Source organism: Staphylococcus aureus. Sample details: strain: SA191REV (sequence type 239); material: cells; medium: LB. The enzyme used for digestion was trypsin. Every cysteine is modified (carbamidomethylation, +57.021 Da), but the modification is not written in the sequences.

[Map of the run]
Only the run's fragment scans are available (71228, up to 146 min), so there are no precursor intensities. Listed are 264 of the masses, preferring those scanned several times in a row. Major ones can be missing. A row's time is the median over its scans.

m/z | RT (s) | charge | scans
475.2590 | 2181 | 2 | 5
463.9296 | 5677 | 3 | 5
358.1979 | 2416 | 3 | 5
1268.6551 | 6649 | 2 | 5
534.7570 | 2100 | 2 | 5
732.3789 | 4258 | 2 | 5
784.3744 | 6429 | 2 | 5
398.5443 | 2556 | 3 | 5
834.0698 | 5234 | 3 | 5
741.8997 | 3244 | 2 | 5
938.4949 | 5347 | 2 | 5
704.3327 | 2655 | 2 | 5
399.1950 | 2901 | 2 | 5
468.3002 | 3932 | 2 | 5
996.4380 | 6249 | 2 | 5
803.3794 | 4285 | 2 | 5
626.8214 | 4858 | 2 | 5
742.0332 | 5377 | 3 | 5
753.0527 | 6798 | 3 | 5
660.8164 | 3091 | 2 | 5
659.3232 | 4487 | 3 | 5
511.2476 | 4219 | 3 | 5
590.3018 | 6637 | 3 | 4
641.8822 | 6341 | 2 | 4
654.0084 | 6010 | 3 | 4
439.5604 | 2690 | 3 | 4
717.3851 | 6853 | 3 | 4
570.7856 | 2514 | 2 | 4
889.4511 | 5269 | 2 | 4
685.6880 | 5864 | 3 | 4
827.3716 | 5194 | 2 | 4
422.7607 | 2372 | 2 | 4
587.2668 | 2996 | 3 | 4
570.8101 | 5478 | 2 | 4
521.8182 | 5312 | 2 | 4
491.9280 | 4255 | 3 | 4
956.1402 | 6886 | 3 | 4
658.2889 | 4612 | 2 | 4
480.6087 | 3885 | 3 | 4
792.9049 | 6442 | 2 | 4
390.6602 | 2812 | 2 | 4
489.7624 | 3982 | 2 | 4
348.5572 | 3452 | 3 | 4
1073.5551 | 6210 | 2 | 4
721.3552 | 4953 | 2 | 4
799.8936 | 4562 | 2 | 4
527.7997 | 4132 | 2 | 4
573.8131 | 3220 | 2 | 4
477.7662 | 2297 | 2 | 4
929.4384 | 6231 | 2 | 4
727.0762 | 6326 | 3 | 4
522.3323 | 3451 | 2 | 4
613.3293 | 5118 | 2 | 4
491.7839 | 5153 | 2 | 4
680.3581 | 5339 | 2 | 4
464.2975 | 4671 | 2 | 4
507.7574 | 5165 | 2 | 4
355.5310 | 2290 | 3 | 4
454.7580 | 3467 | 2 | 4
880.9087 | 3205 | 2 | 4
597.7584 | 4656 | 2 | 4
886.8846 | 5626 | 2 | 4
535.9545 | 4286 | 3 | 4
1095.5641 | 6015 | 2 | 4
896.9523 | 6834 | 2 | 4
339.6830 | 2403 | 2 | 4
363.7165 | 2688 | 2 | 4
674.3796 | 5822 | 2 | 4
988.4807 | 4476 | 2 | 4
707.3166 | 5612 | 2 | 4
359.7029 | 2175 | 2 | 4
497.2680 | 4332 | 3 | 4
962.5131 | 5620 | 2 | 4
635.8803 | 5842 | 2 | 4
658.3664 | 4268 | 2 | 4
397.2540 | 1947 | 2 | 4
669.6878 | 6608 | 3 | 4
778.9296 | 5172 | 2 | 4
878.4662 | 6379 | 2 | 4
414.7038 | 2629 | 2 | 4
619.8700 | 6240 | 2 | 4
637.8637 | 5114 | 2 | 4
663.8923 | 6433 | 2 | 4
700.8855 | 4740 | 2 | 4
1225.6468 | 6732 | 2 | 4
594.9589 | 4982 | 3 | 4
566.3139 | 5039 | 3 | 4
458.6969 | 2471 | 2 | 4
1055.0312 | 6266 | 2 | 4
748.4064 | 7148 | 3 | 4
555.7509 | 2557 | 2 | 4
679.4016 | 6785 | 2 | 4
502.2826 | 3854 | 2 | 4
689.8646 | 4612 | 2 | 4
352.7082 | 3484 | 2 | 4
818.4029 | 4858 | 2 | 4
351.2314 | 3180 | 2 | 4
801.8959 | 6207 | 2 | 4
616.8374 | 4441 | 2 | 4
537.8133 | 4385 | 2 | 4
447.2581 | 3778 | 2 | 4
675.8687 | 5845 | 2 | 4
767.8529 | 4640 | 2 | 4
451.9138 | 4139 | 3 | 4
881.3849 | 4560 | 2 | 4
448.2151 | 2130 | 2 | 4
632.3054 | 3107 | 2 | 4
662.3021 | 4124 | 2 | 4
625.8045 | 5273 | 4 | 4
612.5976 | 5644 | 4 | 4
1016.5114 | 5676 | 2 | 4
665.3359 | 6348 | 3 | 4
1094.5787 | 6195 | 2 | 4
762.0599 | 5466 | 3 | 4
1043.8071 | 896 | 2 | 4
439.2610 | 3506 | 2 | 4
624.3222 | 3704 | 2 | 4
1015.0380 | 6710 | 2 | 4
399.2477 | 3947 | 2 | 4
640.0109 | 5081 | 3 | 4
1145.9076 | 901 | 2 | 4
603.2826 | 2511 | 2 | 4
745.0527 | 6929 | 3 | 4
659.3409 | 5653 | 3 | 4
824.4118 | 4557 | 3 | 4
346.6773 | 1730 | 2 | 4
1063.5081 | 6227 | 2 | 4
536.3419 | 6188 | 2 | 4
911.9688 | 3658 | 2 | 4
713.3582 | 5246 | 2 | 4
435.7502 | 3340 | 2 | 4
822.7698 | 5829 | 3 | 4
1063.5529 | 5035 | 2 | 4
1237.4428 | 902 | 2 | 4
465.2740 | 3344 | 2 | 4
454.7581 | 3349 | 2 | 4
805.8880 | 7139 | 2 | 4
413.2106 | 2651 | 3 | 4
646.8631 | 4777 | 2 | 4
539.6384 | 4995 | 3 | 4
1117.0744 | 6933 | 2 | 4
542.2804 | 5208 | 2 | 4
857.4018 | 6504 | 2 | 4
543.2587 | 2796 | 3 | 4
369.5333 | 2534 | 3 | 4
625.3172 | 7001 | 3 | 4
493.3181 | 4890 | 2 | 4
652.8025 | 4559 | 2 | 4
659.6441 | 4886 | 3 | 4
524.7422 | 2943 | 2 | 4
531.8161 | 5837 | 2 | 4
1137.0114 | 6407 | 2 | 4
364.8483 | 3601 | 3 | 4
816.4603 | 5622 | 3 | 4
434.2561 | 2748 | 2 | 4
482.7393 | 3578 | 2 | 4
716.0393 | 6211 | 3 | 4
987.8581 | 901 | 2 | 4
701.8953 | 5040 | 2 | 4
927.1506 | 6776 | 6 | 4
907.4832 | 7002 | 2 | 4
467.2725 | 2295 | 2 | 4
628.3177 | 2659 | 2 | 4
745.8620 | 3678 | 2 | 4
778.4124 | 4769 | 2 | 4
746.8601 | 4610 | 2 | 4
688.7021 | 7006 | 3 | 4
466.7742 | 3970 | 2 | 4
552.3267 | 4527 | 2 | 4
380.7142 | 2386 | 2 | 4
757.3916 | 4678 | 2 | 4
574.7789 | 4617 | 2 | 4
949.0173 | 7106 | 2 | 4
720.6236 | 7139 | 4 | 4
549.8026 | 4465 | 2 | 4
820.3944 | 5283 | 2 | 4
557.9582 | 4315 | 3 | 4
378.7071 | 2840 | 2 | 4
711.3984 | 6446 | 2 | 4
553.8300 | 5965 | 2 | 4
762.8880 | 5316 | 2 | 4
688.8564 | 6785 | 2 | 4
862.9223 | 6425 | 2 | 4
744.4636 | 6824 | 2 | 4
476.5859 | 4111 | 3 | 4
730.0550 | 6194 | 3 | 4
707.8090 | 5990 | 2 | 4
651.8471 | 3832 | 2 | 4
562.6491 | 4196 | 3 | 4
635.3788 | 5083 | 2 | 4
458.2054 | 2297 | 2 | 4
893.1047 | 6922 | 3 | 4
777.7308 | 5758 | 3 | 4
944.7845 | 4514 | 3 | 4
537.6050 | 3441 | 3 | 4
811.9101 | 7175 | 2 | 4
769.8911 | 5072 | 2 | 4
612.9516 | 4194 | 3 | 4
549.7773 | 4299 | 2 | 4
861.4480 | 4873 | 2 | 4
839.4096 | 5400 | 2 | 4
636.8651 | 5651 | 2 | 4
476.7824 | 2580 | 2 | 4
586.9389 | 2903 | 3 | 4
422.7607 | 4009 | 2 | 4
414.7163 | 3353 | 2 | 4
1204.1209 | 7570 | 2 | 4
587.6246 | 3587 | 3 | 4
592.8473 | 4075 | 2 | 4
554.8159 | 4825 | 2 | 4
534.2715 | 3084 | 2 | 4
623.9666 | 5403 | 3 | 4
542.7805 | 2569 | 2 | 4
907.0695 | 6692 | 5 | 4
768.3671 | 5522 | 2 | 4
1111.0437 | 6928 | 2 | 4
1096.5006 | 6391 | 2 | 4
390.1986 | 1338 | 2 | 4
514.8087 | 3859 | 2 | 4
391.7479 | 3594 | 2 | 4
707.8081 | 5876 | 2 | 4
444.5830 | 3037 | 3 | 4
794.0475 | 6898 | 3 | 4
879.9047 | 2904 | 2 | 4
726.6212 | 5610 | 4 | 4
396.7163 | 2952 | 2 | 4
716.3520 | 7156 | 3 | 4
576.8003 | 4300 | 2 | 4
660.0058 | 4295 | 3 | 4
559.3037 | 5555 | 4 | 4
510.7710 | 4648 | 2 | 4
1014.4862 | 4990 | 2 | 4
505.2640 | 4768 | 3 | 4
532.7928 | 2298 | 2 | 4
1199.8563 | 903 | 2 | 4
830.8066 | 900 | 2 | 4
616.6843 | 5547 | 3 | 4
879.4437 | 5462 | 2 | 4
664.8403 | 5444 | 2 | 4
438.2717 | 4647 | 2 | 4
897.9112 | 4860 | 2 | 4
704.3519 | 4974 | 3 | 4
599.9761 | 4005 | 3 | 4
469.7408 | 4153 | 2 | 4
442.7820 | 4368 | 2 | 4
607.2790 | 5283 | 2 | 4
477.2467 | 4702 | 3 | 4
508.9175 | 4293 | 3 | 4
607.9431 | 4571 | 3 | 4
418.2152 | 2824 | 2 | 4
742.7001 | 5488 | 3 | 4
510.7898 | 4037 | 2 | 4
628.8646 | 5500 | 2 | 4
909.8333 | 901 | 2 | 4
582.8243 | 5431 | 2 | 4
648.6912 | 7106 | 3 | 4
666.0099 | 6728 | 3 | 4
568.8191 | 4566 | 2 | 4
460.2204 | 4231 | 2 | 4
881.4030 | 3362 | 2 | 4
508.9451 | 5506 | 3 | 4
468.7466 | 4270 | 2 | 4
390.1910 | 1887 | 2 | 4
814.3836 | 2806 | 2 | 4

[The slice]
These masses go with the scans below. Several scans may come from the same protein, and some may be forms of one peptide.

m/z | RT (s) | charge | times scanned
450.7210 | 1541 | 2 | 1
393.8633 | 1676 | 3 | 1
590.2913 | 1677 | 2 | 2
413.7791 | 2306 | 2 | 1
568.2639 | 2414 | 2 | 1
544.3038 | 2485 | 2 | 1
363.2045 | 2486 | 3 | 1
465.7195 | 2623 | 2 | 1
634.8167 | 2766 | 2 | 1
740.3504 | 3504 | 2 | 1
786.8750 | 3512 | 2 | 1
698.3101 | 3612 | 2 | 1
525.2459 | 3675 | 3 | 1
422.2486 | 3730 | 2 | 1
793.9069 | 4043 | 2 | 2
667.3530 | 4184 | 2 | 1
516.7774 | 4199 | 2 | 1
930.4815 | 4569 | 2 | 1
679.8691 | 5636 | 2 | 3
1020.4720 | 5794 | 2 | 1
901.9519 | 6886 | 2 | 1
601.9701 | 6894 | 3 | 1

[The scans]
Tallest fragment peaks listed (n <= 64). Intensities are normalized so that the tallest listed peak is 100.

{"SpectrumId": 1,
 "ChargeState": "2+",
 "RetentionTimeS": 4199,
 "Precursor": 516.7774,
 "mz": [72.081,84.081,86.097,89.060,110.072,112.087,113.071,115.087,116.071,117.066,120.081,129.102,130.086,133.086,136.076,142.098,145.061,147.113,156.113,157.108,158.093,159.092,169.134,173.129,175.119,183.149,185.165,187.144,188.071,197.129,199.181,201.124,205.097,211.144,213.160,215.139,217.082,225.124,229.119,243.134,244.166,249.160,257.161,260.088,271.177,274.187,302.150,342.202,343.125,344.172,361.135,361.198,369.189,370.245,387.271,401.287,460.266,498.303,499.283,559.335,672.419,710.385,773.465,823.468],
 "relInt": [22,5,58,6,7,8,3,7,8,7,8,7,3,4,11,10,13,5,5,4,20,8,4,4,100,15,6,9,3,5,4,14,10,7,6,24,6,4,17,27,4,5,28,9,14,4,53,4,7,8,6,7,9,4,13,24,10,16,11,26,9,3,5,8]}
Interpreted peaks:
175.119 y1
86.097 L/I immonium
559.335 y4
215.139 int(TI)
72.081 V immonium
158.093 y1-NH3
145.061 b2
460.266 y3
187.144 int(TI-CO)
672.419 y5
260.088 b3
159.092 W immonium
112.087 R-NH3 immonium
344.172 y2-NH3
343.125 b4-H2O
117.066 a2
361.198 y2
361.135 b4
185.165 int(IV-CO)
213.160 int(IV)
217.082 int(DT)
197.129 int(TI-H2O)
773.465 y6
157.108 y1-H2O
Peptide: SGDTIVVWR, probability 0.99
Protein: BinL protein (binL, Q2TF12) (or a close relative)

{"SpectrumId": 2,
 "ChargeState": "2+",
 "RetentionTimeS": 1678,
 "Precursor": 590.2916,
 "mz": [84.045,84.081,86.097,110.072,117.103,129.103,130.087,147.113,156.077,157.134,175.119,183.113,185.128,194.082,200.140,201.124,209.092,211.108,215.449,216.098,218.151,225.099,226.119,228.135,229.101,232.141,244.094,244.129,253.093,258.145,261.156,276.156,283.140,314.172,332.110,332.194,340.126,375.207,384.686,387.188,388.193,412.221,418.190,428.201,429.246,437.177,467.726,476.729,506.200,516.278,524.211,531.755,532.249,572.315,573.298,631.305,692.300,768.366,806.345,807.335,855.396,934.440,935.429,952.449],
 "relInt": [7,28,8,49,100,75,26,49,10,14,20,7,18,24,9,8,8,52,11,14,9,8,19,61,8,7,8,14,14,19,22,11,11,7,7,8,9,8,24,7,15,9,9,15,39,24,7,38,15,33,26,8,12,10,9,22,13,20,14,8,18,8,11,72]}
Interpreted peaks:
129.103 y1-H2O
952.449 y9
228.135 b2
211.108 b2-NH3
147.113 y1
110.072 H immonium
429.246 y4
476.729 y9²⁺
516.278 y5
84.081 K-NH3 immonium
524.211 int(PSHDS)
130.087 y1-NH3
437.177 int(PSHD)
384.686 y7²⁺
261.156 y2
631.305 y6
768.366 y7
226.119 int(QP)
855.396 y8
428.201 y8²⁺
244.129 y2-NH3
253.093 int(HD)
532.249 b5-NH3
935.429 y9-NH3
283.140 int(PAN)
340.126 int(SHD)
200.140 a2
412.221 b4
332.194 y3
934.440 y9-H2O
531.755 y10-H2O²⁺
225.099 int(SH)
467.726 y9-H2O²⁺
84.045 Q-NH3 immonium
Peptide: VQPSHDSPANK, probability 0.99
Protein: Putative formate dehydrogenase SAV2309 (SAV2309, Q931G2) (or a close relative)

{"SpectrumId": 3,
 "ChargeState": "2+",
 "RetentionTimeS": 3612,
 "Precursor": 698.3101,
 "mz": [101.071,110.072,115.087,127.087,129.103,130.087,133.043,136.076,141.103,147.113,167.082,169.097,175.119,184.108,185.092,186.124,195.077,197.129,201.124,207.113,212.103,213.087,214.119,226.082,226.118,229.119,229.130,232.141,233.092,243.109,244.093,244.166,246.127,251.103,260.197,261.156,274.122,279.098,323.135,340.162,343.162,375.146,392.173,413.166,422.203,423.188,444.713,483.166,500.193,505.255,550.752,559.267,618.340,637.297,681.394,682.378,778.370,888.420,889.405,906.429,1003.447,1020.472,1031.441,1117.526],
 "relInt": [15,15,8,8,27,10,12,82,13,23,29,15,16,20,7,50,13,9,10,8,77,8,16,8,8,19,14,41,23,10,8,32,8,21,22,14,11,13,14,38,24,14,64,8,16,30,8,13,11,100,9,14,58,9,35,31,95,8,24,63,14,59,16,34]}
Interpreted peaks:
505.255 y4
778.370 y6
136.076 Y immonium
212.103 int(PN)
392.173 y3
906.429 y7
1020.472 y8
618.340 y5
232.141 y2
340.162 int(PNQ)
1117.526 y9
889.405 y7-NH3
251.103 a2
184.108 int(PN-CO)
175.119 y1
101.071 Q immonium
559.267 y9²⁺
1003.447 y8-NH3
375.146 y3-NH3
279.098 b2
133.043 C(cam) immonium
274.122 int(CI)
500.193 int(PNQC)
243.109 int(NQ)
550.752 y9-NH3²⁺
246.127 int(CI-CO)
213.087 int(DP)
185.092 int(DP-CO)
Peptide: YDPNQCILCGR, probability 0.99
Protein: Putative formate dehydrogenase SAV2309 (SAV2309, Q931G2) (or a close relative)

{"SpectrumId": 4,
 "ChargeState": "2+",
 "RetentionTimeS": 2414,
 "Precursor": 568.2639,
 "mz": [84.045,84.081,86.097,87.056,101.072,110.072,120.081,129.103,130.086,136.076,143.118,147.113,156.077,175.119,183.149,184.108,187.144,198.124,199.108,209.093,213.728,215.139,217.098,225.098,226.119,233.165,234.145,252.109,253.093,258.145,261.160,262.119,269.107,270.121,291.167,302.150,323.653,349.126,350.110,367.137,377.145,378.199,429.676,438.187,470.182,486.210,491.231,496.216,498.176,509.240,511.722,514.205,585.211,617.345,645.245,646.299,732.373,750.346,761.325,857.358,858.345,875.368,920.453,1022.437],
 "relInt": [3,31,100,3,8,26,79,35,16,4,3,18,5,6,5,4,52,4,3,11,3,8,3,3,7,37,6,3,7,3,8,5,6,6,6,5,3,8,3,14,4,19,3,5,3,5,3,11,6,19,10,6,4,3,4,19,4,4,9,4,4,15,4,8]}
Interpreted peaks:
86.097 L/I immonium
120.081 F immonium
233.165 a2
129.103 y1-H2O
84.081 K-NH3 immonium
110.072 H immonium
378.199 y4
646.299 y6
509.240 y5
147.113 y1
130.086 y1-NH3
875.368 y8
367.137 int(NDH)
511.722 y9²⁺
761.325 y7
261.160 b2
1022.437 y9
253.093 int(DH)
291.167 y3
269.107 int(HM)
498.176 int(NDHM)
514.205 int(FNDH)
234.145 y2
262.119 int(FN)
438.187 y8²⁺
486.210 b9-H2O²⁺
857.358 y8-H2O
377.145 int(FND)
858.345 y8-NH3
491.231 y5-H2O
429.676 y8-NH3²⁺
225.098 int(DH-CO)
87.056 N immonium
323.653 y6²⁺
Peptide: IFNDHMSGSK, probability 0.99
Protein: BinL protein (binL, Q2TF12)

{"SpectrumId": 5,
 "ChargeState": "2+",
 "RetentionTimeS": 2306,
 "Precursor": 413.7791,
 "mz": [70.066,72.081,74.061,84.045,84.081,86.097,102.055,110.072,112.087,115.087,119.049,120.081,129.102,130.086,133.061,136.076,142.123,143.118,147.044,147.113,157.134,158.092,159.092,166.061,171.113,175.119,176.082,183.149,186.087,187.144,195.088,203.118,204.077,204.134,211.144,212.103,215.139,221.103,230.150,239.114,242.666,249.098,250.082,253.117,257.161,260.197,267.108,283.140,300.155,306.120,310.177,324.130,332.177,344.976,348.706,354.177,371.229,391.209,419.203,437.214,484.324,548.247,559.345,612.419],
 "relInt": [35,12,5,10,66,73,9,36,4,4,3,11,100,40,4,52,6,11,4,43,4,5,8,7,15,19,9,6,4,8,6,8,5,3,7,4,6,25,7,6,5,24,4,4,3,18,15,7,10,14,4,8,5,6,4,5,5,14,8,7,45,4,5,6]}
Interpreted peaks:
86.097 L/I immonium
84.081 K-NH3 immonium
484.324 y4
70.066 P immonium
175.119 y1
72.081 V immonium
187.144 a2
215.139 b2
612.419 y5
74.061 T immonium
158.092 y1-NH3
242.666 y4²⁺
112.087 R-NH3 immonium
257.161 y2-NH3
Peptide: LTKPLVR, probability 0.80
Protein: Putative formate dehydrogenase SAV2309 (SAV2309, Q931G2) (or a close relative), if the peptide is right

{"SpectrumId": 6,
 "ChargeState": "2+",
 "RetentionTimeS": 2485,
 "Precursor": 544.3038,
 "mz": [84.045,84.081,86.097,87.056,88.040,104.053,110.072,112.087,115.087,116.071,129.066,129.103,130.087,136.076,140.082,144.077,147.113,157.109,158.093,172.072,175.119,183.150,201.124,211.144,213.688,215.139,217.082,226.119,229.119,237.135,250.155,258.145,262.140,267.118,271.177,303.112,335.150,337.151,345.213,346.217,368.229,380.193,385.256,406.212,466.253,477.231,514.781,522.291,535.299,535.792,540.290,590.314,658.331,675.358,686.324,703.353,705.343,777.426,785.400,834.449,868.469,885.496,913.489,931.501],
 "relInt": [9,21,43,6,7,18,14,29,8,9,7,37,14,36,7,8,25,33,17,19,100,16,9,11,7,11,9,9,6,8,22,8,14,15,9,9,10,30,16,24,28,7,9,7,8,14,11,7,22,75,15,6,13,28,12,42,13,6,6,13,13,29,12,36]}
Interpreted peaks:
175.119 y1
535.792 prec-NH3²⁺
86.097 L/I immonium
703.353 b7
136.076 Y immonium
931.501 y9
157.109 y1-H2O
885.496 a9
112.087 R-NH3 immonium
675.358 a7
368.229 y3-NH3
535.299 prec-H2O²⁺
158.093 y1-NH3
183.150 int(PL-CO)
540.290 b6
834.449 y8
913.489 b9
686.324 b7-NH3
211.144 int(PL)
385.256 y3
271.177 y2-NH3
237.135 b2-NH3
466.253 y9²⁺
129.066 int(GA)
777.426 y7
Peptide: RPGTGAYPLR, probability 0.99
Protein: Putative formate dehydrogenase SAV2309 (SAV2309, Q931G2) (or a close relative)

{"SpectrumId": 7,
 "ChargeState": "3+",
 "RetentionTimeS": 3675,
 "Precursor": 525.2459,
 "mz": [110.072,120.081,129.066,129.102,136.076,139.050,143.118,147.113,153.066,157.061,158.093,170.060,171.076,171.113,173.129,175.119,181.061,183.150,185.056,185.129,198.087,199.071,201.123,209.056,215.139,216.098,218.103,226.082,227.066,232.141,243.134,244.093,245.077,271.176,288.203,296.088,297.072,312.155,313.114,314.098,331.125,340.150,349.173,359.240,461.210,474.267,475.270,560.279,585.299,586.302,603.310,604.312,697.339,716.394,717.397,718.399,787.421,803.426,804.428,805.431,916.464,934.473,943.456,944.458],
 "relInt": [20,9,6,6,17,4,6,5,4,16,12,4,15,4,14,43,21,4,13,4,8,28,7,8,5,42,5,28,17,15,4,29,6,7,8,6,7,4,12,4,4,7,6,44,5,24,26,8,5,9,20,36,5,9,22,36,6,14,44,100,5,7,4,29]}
Interpreted peaks:
175.119 y1
216.098 a2
244.093 b2
226.082 b2-H2O
110.072 H immonium
227.066 b2-NH3
136.076 Y immonium
232.141 y2
158.093 y1-NH3
560.279 y5
349.173 y6²⁺
461.210 y4
697.339 y6
Peptide: QDEIYDIHVNN(deam)GR, probability 0.90; or QDEIYDIHVN(deam)NGR, probability 0.05
The doubt is over which residue is modified.
Protein: Putative formate dehydrogenase SAV2309 (SAV2309, Q931G2) (or a close relative)

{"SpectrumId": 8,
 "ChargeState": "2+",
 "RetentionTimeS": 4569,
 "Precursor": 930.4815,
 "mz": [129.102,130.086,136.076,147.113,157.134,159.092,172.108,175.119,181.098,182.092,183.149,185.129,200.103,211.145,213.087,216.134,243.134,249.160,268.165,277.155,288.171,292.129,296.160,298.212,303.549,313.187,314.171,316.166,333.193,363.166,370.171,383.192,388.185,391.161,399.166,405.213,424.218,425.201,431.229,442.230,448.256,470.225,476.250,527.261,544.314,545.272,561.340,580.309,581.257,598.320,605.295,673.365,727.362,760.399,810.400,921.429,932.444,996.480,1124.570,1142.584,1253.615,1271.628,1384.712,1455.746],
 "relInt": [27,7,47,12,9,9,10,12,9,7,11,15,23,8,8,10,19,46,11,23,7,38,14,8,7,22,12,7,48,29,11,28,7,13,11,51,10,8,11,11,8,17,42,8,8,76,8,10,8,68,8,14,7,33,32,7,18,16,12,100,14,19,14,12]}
Interpreted peaks:
1142.584 y10
545.272 y4
598.320 int(PLGDSK)
405.213 b3
333.193 y2
136.076 Y immonium
249.160 a2
476.250 b4
292.129 int(YQ)
760.399 y6
363.166 int(YQA)
383.192 int(PLGD)
129.102 y1-H2O
277.155 b2
200.103 int(QA)
313.187 int(QAL)
243.134 int(LE)
1271.628 y11
932.444 y8
470.225 int(PLGDS)
185.129 int(AL)
673.365 y5
1253.615 y11-H2O
1384.712 y12
296.160 int(ALE-H2O)
147.113 y1
1124.570 y10-H2O
314.171 int(ALE)
1455.746 y13
442.230 int(QALE)
183.149 int(PL-CO)
399.166 int(PDW)
268.165 int(PLG)
216.134 int(SK)
172.108 int(QA-CO)
159.092 W immonium
157.134 int(AL-CO)
527.261 y4-H2O
213.087 int(PD)
448.256 a4
211.145 int(PL)
388.185 b3-NH3
316.166 y2-NH3
130.086 y1-NH3
Peptide: LYQALEPLGDSKPDWK, probability 0.99
Protein: Putative formate dehydrogenase SAV2309 (SAV2309, Q931G2) (or a close relative)

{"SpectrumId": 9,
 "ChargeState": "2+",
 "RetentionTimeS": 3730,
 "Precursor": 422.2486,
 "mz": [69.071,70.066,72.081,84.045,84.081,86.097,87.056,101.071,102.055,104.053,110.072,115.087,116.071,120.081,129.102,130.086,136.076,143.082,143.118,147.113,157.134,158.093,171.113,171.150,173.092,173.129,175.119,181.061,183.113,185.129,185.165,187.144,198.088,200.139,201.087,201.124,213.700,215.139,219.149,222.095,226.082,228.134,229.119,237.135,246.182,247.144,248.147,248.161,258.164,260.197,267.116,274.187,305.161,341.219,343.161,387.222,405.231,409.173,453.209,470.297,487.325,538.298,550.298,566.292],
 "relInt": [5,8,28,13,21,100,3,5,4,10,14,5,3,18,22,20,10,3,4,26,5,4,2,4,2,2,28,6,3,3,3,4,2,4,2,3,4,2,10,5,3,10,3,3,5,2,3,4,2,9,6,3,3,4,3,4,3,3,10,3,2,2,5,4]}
Interpreted peaks:
86.097 L/I immonium
147.113 y1
129.102 y1-H2O
84.081 K-NH3 immonium
130.086 y1-NH3
84.045 Q-NH3 immonium
453.209 b4-H2O
260.197 y2
101.071 a1
566.292 b5-H2O
341.219 int(LNL)
226.082 b2-H2O
87.056 N immonium
470.297 y4-NH3
343.161 int(DLN)
487.325 y4
Peptide: QDLNLLK, probability 0.90
Protein: BinL protein (binL, Q2TF12)

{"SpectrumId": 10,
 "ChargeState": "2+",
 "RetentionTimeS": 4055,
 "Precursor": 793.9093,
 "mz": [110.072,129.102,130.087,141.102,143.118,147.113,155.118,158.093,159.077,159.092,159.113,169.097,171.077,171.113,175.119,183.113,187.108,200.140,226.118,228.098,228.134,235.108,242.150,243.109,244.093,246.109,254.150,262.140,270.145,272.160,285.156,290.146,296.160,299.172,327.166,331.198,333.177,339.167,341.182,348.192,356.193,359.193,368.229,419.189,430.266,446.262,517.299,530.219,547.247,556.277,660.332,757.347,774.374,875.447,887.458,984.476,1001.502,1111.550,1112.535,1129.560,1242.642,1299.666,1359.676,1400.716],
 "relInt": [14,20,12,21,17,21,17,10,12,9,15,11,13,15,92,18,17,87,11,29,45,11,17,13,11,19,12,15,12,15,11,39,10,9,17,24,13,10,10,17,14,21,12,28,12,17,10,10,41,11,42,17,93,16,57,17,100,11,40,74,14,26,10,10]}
Interpreted peaks:
1001.502 y8
774.374 y6
175.119 y1
1129.560 y9
887.458 y7
660.332 y5
547.247 y4
1112.535 y9-NH3
290.146 y2
228.098 int(STG-H2O)
419.189 y3
1299.666 y11
359.193 int(STGL)
246.109 int(STG)
984.476 y8-NH3
187.108 b2
327.166 b4-H2O
757.347 y6-NH3
242.150 int(LQ)
143.118 int(GL-CO)
171.113 int(GL)
159.113 a2
272.160 int(TGL)
1242.642 y10
243.109 int(QN)
270.145 b3-H2O
254.150 int(TGL-H2O)
159.077 int(TG)
1111.550 y9-H2O
169.097 b2-H2O
556.277 y9-H2O²⁺
530.219 y4-NH3
158.093 y1-NH3
1400.716 y12
299.172 int(GLQ)
Peptide: VSTGLQNLNLQEDR, probability 0.99
Protein: BinL protein (binL, Q2TF12) (or a close relative)
Likely interfering peptide: NIGADLQTEQALADK, charge 2, m/z 793.90; its peaks: y1 147.113, b2 228.134, y2 262.140, b3 285.156, y3 333.177, b4 356.193, y4 446.262, y5 517.299, y8 875.447, y13 1359.676

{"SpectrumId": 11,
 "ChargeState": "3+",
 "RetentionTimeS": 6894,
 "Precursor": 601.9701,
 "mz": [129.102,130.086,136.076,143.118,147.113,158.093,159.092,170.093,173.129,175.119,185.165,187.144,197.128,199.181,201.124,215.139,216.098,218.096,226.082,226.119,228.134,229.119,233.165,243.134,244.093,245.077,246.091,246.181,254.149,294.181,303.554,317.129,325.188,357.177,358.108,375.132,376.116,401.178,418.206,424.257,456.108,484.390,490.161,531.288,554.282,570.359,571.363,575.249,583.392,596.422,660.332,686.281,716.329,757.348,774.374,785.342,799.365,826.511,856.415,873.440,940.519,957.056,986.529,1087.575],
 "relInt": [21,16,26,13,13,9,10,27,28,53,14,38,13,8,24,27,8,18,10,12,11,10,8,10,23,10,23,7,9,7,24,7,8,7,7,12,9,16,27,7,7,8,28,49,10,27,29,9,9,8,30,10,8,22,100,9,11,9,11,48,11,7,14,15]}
Interpreted peaks:
774.374 y6
175.119 y1
531.288 y4
873.440 y7
187.144 int(IT-CO)
660.332 y5
490.161 b4
418.206 y3
215.139 int(IT)
201.124 int(DL-CO)
244.093 int(NE)
246.091 b2
757.348 y6-NH3
218.096 a2
401.178 y3-NH3
1087.575 y9
986.529 y8
197.128 int(IT-H2O)
375.132 b3
799.365 b7-H2O
856.415 y7-NH3
228.134 int(LN)
226.082 int(NE-H2O)
245.077 int(ED)
229.119 int(DL)
243.134 int(EL)
376.116 int(MED)
158.093 y1-NH3
216.098 int(NE-CO)
716.329 b6
358.108 b3-NH3
357.177 int(NEL)
Peptide: NMEDLITLVNELNER selected as M+1, probability 0.99
Protein: BinL protein (binL, Q2TF12)

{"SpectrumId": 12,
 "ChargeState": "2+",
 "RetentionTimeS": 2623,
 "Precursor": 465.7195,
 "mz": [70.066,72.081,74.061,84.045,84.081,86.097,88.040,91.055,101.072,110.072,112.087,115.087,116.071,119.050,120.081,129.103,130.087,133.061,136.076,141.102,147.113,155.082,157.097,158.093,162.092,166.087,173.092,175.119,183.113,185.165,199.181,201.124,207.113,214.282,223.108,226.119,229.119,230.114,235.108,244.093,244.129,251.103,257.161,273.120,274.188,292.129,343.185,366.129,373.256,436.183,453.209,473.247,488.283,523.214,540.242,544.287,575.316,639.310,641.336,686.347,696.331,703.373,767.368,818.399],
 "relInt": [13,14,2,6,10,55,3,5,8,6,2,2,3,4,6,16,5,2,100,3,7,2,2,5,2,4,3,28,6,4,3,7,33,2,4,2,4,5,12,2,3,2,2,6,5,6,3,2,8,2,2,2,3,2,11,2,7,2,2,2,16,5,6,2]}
Interpreted peaks:
136.076 Y immonium
207.113 a2
175.119 y1
129.103 int(GV-CO)
696.331 y6
72.081 V immonium
235.108 b2
540.242 y4
292.129 b3
767.368 y7
273.120 y2-NH3
158.093 y1-NH3
223.108 int(SY-CO)
88.040 D immonium
244.129 int(GVS)
112.087 R-NH3 immonium
157.097 int(GV)
226.119 int(GVS-H2O)
453.209 y3
251.103 int(SY)
523.214 y4-NH3
366.129 int(SYD)
436.183 y3-NH3
639.310 y5
Peptide: YAGVSYDR, probability 0.99
Protein: Putative formate dehydrogenase SAV2309 (SAV2309, Q931G2) (or a close relative)

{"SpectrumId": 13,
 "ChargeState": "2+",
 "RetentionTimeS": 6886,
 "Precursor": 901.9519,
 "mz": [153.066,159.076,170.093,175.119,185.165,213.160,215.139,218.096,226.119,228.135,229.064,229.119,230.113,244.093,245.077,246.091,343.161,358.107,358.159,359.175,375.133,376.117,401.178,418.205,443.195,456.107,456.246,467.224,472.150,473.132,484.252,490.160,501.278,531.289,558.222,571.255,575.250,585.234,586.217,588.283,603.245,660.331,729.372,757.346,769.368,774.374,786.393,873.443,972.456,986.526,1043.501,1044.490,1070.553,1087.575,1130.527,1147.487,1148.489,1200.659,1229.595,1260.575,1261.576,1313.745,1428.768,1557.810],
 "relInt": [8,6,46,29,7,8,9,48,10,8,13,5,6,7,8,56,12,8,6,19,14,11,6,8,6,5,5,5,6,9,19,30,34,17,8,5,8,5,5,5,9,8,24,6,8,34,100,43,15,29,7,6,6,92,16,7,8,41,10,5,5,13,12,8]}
Interpreted peaks:
1087.575 y9
246.091 b2
218.096 a2
873.443 y7
1200.659 y10
774.374 y6
490.160 b4
986.526 y8
175.119 y1
531.289 y4
375.133 b3
229.064 b2-NH3
1313.745 y11
1428.768 y12
343.161 int(VNE)
376.117 int(MED)
215.139 int(IT)
603.245 b5
473.132 b4-NH3
418.205 y3
228.135 int(LN)
245.077 int(ED)
358.107 b3-NH3
213.160 int(LV)
575.250 a5
1557.810 y13
660.331 y5
185.165 int(LV-CO)
244.093 int(NE)
757.346 y6-NH3
1070.553 y9-NH3
472.150 b4-H2O
401.178 y3-NH3
358.159 int(EDL)
585.234 b5-H2O
456.246 int(LVNE)
586.217 b5-NH3
229.119 int(DL)
Peptide: NMEDLITLVNELNER, probability 0.99
Protein: BinL protein (binL, Q2TF12)
Likely interfering peptide: NMITGAAQMDGGILVVSAADGPMPQTR, charge 3, m/z 901.11; its peaks: b3 359.175, y4 501.278, b6 588.283, y6 729.372, y7 786.393, y9 972.456, y10 1043.501, y11 1130.527, b12 1147.487, y12 1229.595, b13 1260.575

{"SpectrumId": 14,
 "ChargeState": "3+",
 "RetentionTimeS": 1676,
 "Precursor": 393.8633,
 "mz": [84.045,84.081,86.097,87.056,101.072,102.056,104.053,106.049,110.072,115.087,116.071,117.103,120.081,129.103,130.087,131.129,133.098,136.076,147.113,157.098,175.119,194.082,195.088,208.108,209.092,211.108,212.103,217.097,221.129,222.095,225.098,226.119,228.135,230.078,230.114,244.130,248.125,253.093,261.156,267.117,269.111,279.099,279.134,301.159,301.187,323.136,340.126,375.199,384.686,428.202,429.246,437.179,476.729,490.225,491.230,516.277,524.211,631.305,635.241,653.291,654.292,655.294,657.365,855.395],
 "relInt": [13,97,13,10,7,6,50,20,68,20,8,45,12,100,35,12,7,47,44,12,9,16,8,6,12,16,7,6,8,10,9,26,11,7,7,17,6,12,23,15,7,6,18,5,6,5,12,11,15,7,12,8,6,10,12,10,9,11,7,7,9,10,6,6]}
Same neutral mass as scan 2, in a different charge state and at about the same time. Shared peaks include that scan's y2, y4, y5, y6, y7²⁺, y8, y8²⁺ and y9²⁺.
Interpreted peaks:
129.103 y1-H2O
84.081 K-NH3 immonium
110.072 H immonium
147.113 y1
130.087 y1-NH3
261.156 y2
244.130 y2-NH3
211.108 b2-NH3
384.686 y7²⁺
84.045 Q-NH3 immonium
429.246 y4
340.126 int(SHD)
228.135 b2
631.305 y6
516.277 y5
87.056 N immonium
524.211 int(PSHDS)
437.179 int(PSHD)
428.202 y8²⁺
101.072 Q immonium
855.395 y8
476.729 y9²⁺
Peptide: VQPSHDSPANK, probability 0.99
Protein: Putative formate dehydrogenase SAV2309 (SAV2309, Q931G2) (or a close relative)

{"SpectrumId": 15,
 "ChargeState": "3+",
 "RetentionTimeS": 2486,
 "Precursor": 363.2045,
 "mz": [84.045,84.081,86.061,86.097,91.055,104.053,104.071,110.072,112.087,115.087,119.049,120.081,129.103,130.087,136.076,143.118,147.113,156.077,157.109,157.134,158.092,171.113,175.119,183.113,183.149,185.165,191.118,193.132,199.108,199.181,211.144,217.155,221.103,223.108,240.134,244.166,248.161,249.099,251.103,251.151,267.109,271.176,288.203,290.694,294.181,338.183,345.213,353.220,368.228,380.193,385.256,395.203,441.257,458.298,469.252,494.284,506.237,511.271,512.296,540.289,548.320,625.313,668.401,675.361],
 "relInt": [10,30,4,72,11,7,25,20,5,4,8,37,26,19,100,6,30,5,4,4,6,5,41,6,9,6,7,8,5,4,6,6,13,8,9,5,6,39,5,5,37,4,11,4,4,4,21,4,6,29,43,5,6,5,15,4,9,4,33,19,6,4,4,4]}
Same neutral mass as scan 6, at another charge and at about the same time. Recurring here: scan 6's b6, y1 and y3.
Interpreted peaks:
136.076 Y immonium
86.097 L/I immonium
385.256 y3
175.119 y1
512.296 a6
540.289 b6
469.252 b5
288.203 y2
193.132 y3²⁺
158.092 y1-NH3
368.228 y3-NH3
441.257 a5
548.320 y4
112.087 R-NH3 immonium
395.203 b4-NH3
157.109 y1-H2O
271.176 y2-NH3
Peptide: RPGTGAYPLR, probability 0.99
Protein: Putative formate dehydrogenase SAV2309 (SAV2309, Q931G2) (or a close relative)

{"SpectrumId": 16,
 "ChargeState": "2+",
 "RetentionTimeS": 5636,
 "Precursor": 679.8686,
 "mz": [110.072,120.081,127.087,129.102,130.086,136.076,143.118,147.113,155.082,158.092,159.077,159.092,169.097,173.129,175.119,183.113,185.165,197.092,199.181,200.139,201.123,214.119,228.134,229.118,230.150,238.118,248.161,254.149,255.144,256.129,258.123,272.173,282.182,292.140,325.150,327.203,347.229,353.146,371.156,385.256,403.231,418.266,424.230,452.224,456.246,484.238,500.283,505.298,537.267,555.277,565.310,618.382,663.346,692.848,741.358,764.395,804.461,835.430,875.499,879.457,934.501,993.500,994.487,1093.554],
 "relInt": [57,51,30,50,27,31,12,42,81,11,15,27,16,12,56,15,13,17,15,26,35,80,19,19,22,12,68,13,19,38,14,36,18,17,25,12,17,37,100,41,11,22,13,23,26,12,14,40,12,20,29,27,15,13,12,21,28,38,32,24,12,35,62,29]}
Interpreted peaks:
371.156 b4
155.082 b2
248.161 y2
129.102 y1-H2O
147.113 y1
505.298 y5
256.129 b3
353.146 b4-H2O
201.123 int(LS)
875.499 y8
127.087 a2
804.461 y7
130.086 y1-NH3
618.382 y6
159.092 W immonium
456.246 a5
418.266 y4
230.150 y2-H2O
555.277 b6
228.134 a3
229.118 int(DL)
347.229 y3
159.077 int(GT)
183.113 int(LS-H2O)
258.123 int(AW)
741.358 b7
484.238 b5
238.118 b3-H2O
173.129 int(LS-CO)
537.267 b6-H2O
Peptide: PGTDLAWLSAVTK, probability 0.99
Protein: Putative formate dehydrogenase SAV2309 (SAV2309, Q931G2) (or a close relative)

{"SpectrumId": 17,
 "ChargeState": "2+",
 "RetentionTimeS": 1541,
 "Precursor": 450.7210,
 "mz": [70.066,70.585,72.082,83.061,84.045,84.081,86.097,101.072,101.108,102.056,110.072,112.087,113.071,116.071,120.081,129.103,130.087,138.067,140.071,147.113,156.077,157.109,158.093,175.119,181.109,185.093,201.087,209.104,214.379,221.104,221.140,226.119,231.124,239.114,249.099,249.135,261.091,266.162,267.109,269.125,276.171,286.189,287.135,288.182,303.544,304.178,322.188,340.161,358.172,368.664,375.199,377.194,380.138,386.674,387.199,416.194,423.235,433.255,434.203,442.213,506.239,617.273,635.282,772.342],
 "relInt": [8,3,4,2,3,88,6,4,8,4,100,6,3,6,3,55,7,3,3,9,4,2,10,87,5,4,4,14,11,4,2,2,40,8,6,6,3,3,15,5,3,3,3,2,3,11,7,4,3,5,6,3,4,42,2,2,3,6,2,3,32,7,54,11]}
Interpreted peaks:
110.072 H immonium
84.081 K-NH3 immonium
175.119 y1
635.282 y5
386.674 y6²⁺
506.239 y4
267.109 int(HE)
772.342 y6
158.093 y1-NH3
239.114 int(HE-CO)
101.108 a1
617.273 y5-H2O
249.099 int(HE-H2O)
249.135 b2-NH3
112.087 R-NH3 immonium
375.199 y3
201.087 int(AE)
102.056 E immonium
287.135 y2-NH3
266.162 b2
377.194 b3-H2O
84.045 E-H2O immonium
261.091 int(EM)
358.172 y3-NH3
442.213 prec-NH3²⁺
157.109 y1-H2O
Peptide: KHEMAER, probability 0.99
Protein: Putative formate dehydrogenase SAV2309 (SAV2309, Q931G2) (or a close relative)

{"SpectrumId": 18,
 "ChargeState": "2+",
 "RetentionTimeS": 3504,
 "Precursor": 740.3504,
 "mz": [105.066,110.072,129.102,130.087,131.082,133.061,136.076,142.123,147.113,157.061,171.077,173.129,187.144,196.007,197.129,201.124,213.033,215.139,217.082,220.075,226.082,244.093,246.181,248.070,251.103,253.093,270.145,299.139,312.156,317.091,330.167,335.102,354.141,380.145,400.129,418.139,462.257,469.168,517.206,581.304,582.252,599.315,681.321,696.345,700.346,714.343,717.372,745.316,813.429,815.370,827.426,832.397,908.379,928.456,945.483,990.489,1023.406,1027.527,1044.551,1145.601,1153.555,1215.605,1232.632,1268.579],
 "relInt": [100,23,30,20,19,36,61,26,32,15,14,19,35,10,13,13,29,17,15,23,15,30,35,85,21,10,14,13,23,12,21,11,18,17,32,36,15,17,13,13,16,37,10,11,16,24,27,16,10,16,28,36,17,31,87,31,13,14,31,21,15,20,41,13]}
Interpreted peaks:
945.483 y8
248.070 b2
1232.632 y11
832.397 y7
418.139 b4-H2O
133.061 y1
928.456 y8-NH3
1044.551 y9
717.372 y6
220.075 a2
1145.601 y10
1215.605 y11-NH3
745.316 b7-H2O
700.346 y6-NH3
815.370 y7-NH3
1027.527 y9-NH3
517.206 b5-H2O
317.091 b3-H2O
335.102 b3
Peptide: SCSTVIDRPMTVN, probability 0.98
Protein: Putative formate dehydrogenase SAV2309 (SAV2309, Q931G2) (or a close relative)

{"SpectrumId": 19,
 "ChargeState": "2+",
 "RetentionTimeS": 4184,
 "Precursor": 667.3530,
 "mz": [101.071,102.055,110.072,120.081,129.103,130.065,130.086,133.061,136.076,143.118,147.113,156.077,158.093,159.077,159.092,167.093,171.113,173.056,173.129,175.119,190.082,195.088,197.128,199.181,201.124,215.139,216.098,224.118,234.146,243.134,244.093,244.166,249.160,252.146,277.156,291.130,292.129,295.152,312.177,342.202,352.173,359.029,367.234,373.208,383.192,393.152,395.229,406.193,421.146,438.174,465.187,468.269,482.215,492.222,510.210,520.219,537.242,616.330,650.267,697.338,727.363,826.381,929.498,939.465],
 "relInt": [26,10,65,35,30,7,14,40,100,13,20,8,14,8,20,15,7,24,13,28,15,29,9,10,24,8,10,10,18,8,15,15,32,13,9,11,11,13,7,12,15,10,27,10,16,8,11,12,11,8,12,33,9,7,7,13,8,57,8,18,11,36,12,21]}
Compared with scan 8, this peptide measures about 526.26 Da lighter. The peaks in common include that scan's b2 and y1. Moved by the same mass: that scan's y6 to 234.146 (y2 here), y8 to 406.193 (y4 here), y10 to 616.330 (y6 here), y13 to 929.498 (y9 here).
Interpreted peaks:
136.076 Y immonium
616.330 y6
249.160 a2
129.103 y1-H2O
101.071 Q immonium
147.113 y1
234.146 y2
383.192 int(PLGD)
130.086 y1-NH3
406.193 y4
929.498 y9
727.363 y7-H2O
102.055 E immonium
277.156 b2
Peptide: LYQALEPLGDSK, probability 0.99
Protein: Putative formate dehydrogenase SAV2309 (SAV2309, Q931G2) (or a close relative)

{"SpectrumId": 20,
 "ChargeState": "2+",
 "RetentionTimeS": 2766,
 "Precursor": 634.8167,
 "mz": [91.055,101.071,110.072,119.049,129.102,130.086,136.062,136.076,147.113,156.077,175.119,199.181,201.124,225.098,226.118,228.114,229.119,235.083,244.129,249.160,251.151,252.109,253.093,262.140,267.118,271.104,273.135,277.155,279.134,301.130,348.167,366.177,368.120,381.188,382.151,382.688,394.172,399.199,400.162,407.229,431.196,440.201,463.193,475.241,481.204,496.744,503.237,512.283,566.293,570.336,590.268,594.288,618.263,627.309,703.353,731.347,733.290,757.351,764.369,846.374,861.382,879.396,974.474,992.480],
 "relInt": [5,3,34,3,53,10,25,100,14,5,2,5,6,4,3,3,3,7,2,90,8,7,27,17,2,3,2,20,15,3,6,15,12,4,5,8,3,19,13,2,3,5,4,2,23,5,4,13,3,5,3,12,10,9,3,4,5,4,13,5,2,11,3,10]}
Interpreted peaks:
136.076 Y immonium
249.160 a2
129.102 y1-H2O
110.072 H immonium
253.093 int(DH)
481.204 int(IDHD)
277.155 b2
399.199 y3
262.140 y2
366.177 int(IDH)
147.113 y1
512.283 y4
764.369 y6
368.120 int(DHD)
879.396 y7
992.480 y8
130.086 y1-NH3
627.309 y5
382.688 y6²⁺
251.151 int(LH)
201.124 int(ID-CO)
440.201 y7²⁺
496.744 y8²⁺
381.188 y3-H2O
757.351 b6
225.098 int(DH-CO)
503.237 int(HDLH)
229.119 int(ID)
431.196 y7-H2O²⁺
974.474 y8-H2O
244.129 y2-H2O
861.382 y7-H2O
Peptide: YIIDHDLHDK, probability 0.99
Protein: Putative formate dehydrogenase SAV2309 (SAV2309, Q931G2) (or a close relative)

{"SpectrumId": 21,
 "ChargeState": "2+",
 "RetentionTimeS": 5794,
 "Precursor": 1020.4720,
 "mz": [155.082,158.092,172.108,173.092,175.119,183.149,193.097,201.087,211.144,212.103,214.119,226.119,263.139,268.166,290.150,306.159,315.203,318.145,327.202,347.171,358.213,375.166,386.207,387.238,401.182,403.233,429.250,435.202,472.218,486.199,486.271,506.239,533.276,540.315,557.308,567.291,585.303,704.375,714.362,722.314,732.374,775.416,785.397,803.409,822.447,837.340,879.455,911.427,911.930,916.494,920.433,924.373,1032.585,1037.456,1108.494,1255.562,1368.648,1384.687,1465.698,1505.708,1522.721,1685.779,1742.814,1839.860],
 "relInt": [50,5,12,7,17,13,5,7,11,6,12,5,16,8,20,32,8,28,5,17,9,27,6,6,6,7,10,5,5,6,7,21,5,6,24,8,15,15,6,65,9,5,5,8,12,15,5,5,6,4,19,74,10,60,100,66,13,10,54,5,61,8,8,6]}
Interpreted peaks:
1108.494 y10
924.373 y8
1255.562 y11
722.314 y6
1522.721 y14
1037.456 y9
1465.698 y13
155.082 int(PG)
306.159 y2
318.145 int(PGY)
375.166 int(PGYG)
506.239 y4
920.433 y17²⁺
175.119 y1
837.340 y7
585.303 int(PGYGPL)
1368.648 y12
183.149 int(PL-CO)
211.144 int(PL)
429.250 int(PLFA)
358.213 int(PLF)
1742.814 y16
268.166 int(GPL)
1685.779 y15
201.087 b2
173.092 a2
911.930 y17-H2O²⁺ isotope
1839.860 y17
158.092 y1-NH3
472.218 int(PGYGP)
911.427 y17-H2O²⁺
435.202 y3
Peptide: AEPGYGPLFAISDSEAEMR, probability 0.99
Protein: Putative formate dehydrogenase SAV2309 (SAV2309, Q931G2) (or a close relative)

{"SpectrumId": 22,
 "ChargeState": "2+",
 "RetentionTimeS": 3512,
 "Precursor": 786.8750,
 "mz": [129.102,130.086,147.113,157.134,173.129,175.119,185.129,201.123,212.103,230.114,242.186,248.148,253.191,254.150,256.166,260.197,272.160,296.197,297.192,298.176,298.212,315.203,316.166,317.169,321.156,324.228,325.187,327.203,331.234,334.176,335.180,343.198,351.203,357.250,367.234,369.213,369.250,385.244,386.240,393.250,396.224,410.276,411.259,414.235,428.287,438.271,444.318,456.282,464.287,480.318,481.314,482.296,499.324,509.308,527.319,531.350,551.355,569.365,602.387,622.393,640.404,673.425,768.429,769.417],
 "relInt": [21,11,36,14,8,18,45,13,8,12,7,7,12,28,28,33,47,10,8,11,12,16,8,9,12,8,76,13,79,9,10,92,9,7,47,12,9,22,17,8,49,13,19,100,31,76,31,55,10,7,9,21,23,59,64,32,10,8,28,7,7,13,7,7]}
Interpreted peaks:
175.119 y1
Peptide: QDEIYDIHVNNGR, probability 0.60
Protein: Putative formate dehydrogenase SAV2309 (SAV2309, Q931G2) (or a close relative), if the peptide is right

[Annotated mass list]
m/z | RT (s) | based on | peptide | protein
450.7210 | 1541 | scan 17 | KHEMAER | SAV2309 (or a close relative)
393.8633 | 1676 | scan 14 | VQPSHDSPANK | SAV2309 (or a close relative)
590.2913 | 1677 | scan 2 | VQPSHDSPANK | SAV2309 (or a close relative)
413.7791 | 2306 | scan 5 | LTKPLVR (uncertain) | SAV2309 (or a close relative), if the peptide is right
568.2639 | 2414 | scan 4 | IFNDHMSGSK | binL
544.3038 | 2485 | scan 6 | RPGTGAYPLR | SAV2309 (or a close relative)
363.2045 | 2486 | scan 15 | RPGTGAYPLR | SAV2309 (or a close relative)
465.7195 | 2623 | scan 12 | YAGVSYDR | SAV2309 (or a close relative)
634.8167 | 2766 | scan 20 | YIIDHDLHDK | SAV2309 (or a close relative)
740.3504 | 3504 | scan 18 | SCSTVIDRPMTVN | SAV2309 (or a close relative)
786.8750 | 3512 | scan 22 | QDEIYDIHVNNGR (uncertain) | SAV2309 (or a close relative), if the peptide is right
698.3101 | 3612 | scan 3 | YDPNQCILCGR | SAV2309 (or a close relative)
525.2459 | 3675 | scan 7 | QDEIYDIHVNN(deam)GR (site uncertain) | SAV2309 (or a close relative)
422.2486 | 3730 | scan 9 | QDLNLLK | binL
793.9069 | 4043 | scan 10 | VSTGLQNLNLQEDR | binL (or a close relative)
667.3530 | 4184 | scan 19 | LYQALEPLGDSK | SAV2309 (or a close relative)
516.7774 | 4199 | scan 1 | SGDTIVVWR | binL (or a close relative)
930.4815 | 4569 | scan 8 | LYQALEPLGDSKPDWK | SAV2309 (or a close relative)
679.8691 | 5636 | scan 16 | PGTDLAWLSAVTK | SAV2309 (or a close relative)
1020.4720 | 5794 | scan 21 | AEPGYGPLFAISDSEAEMR | SAV2309 (or a close relative)
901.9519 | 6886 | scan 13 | NMEDLITLVNELNER | binL
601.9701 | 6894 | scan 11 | NMEDLITLVNELNER selected as M+1 | binL

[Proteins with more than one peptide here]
- Scans 1, 4, 9, 10, 11 and 13: 5 peptides of BinL protein (binL, Q2TF12). These scans cover residues 8-21, 30-39, 54-62, 69-83 and 148-154 of its 197 residues. 2 of the peptides could also come from a close relative.
- Scans 2, 3, 6, 7, 8, 12, 14, 15, 16, 17, 18, 19, 20 and 21: 12 peptides of Putative formate dehydrogenase SAV2309 (SAV2309, Q931G2). These scans cover residues 62-74, 142-152, 235-253, 285-295, 456-462, 471-493, 575-584, 715-730, 762-769 and 815-827 of its 984 residues. Each could also come from a close relative. Scans 5 and 22 may belong here too.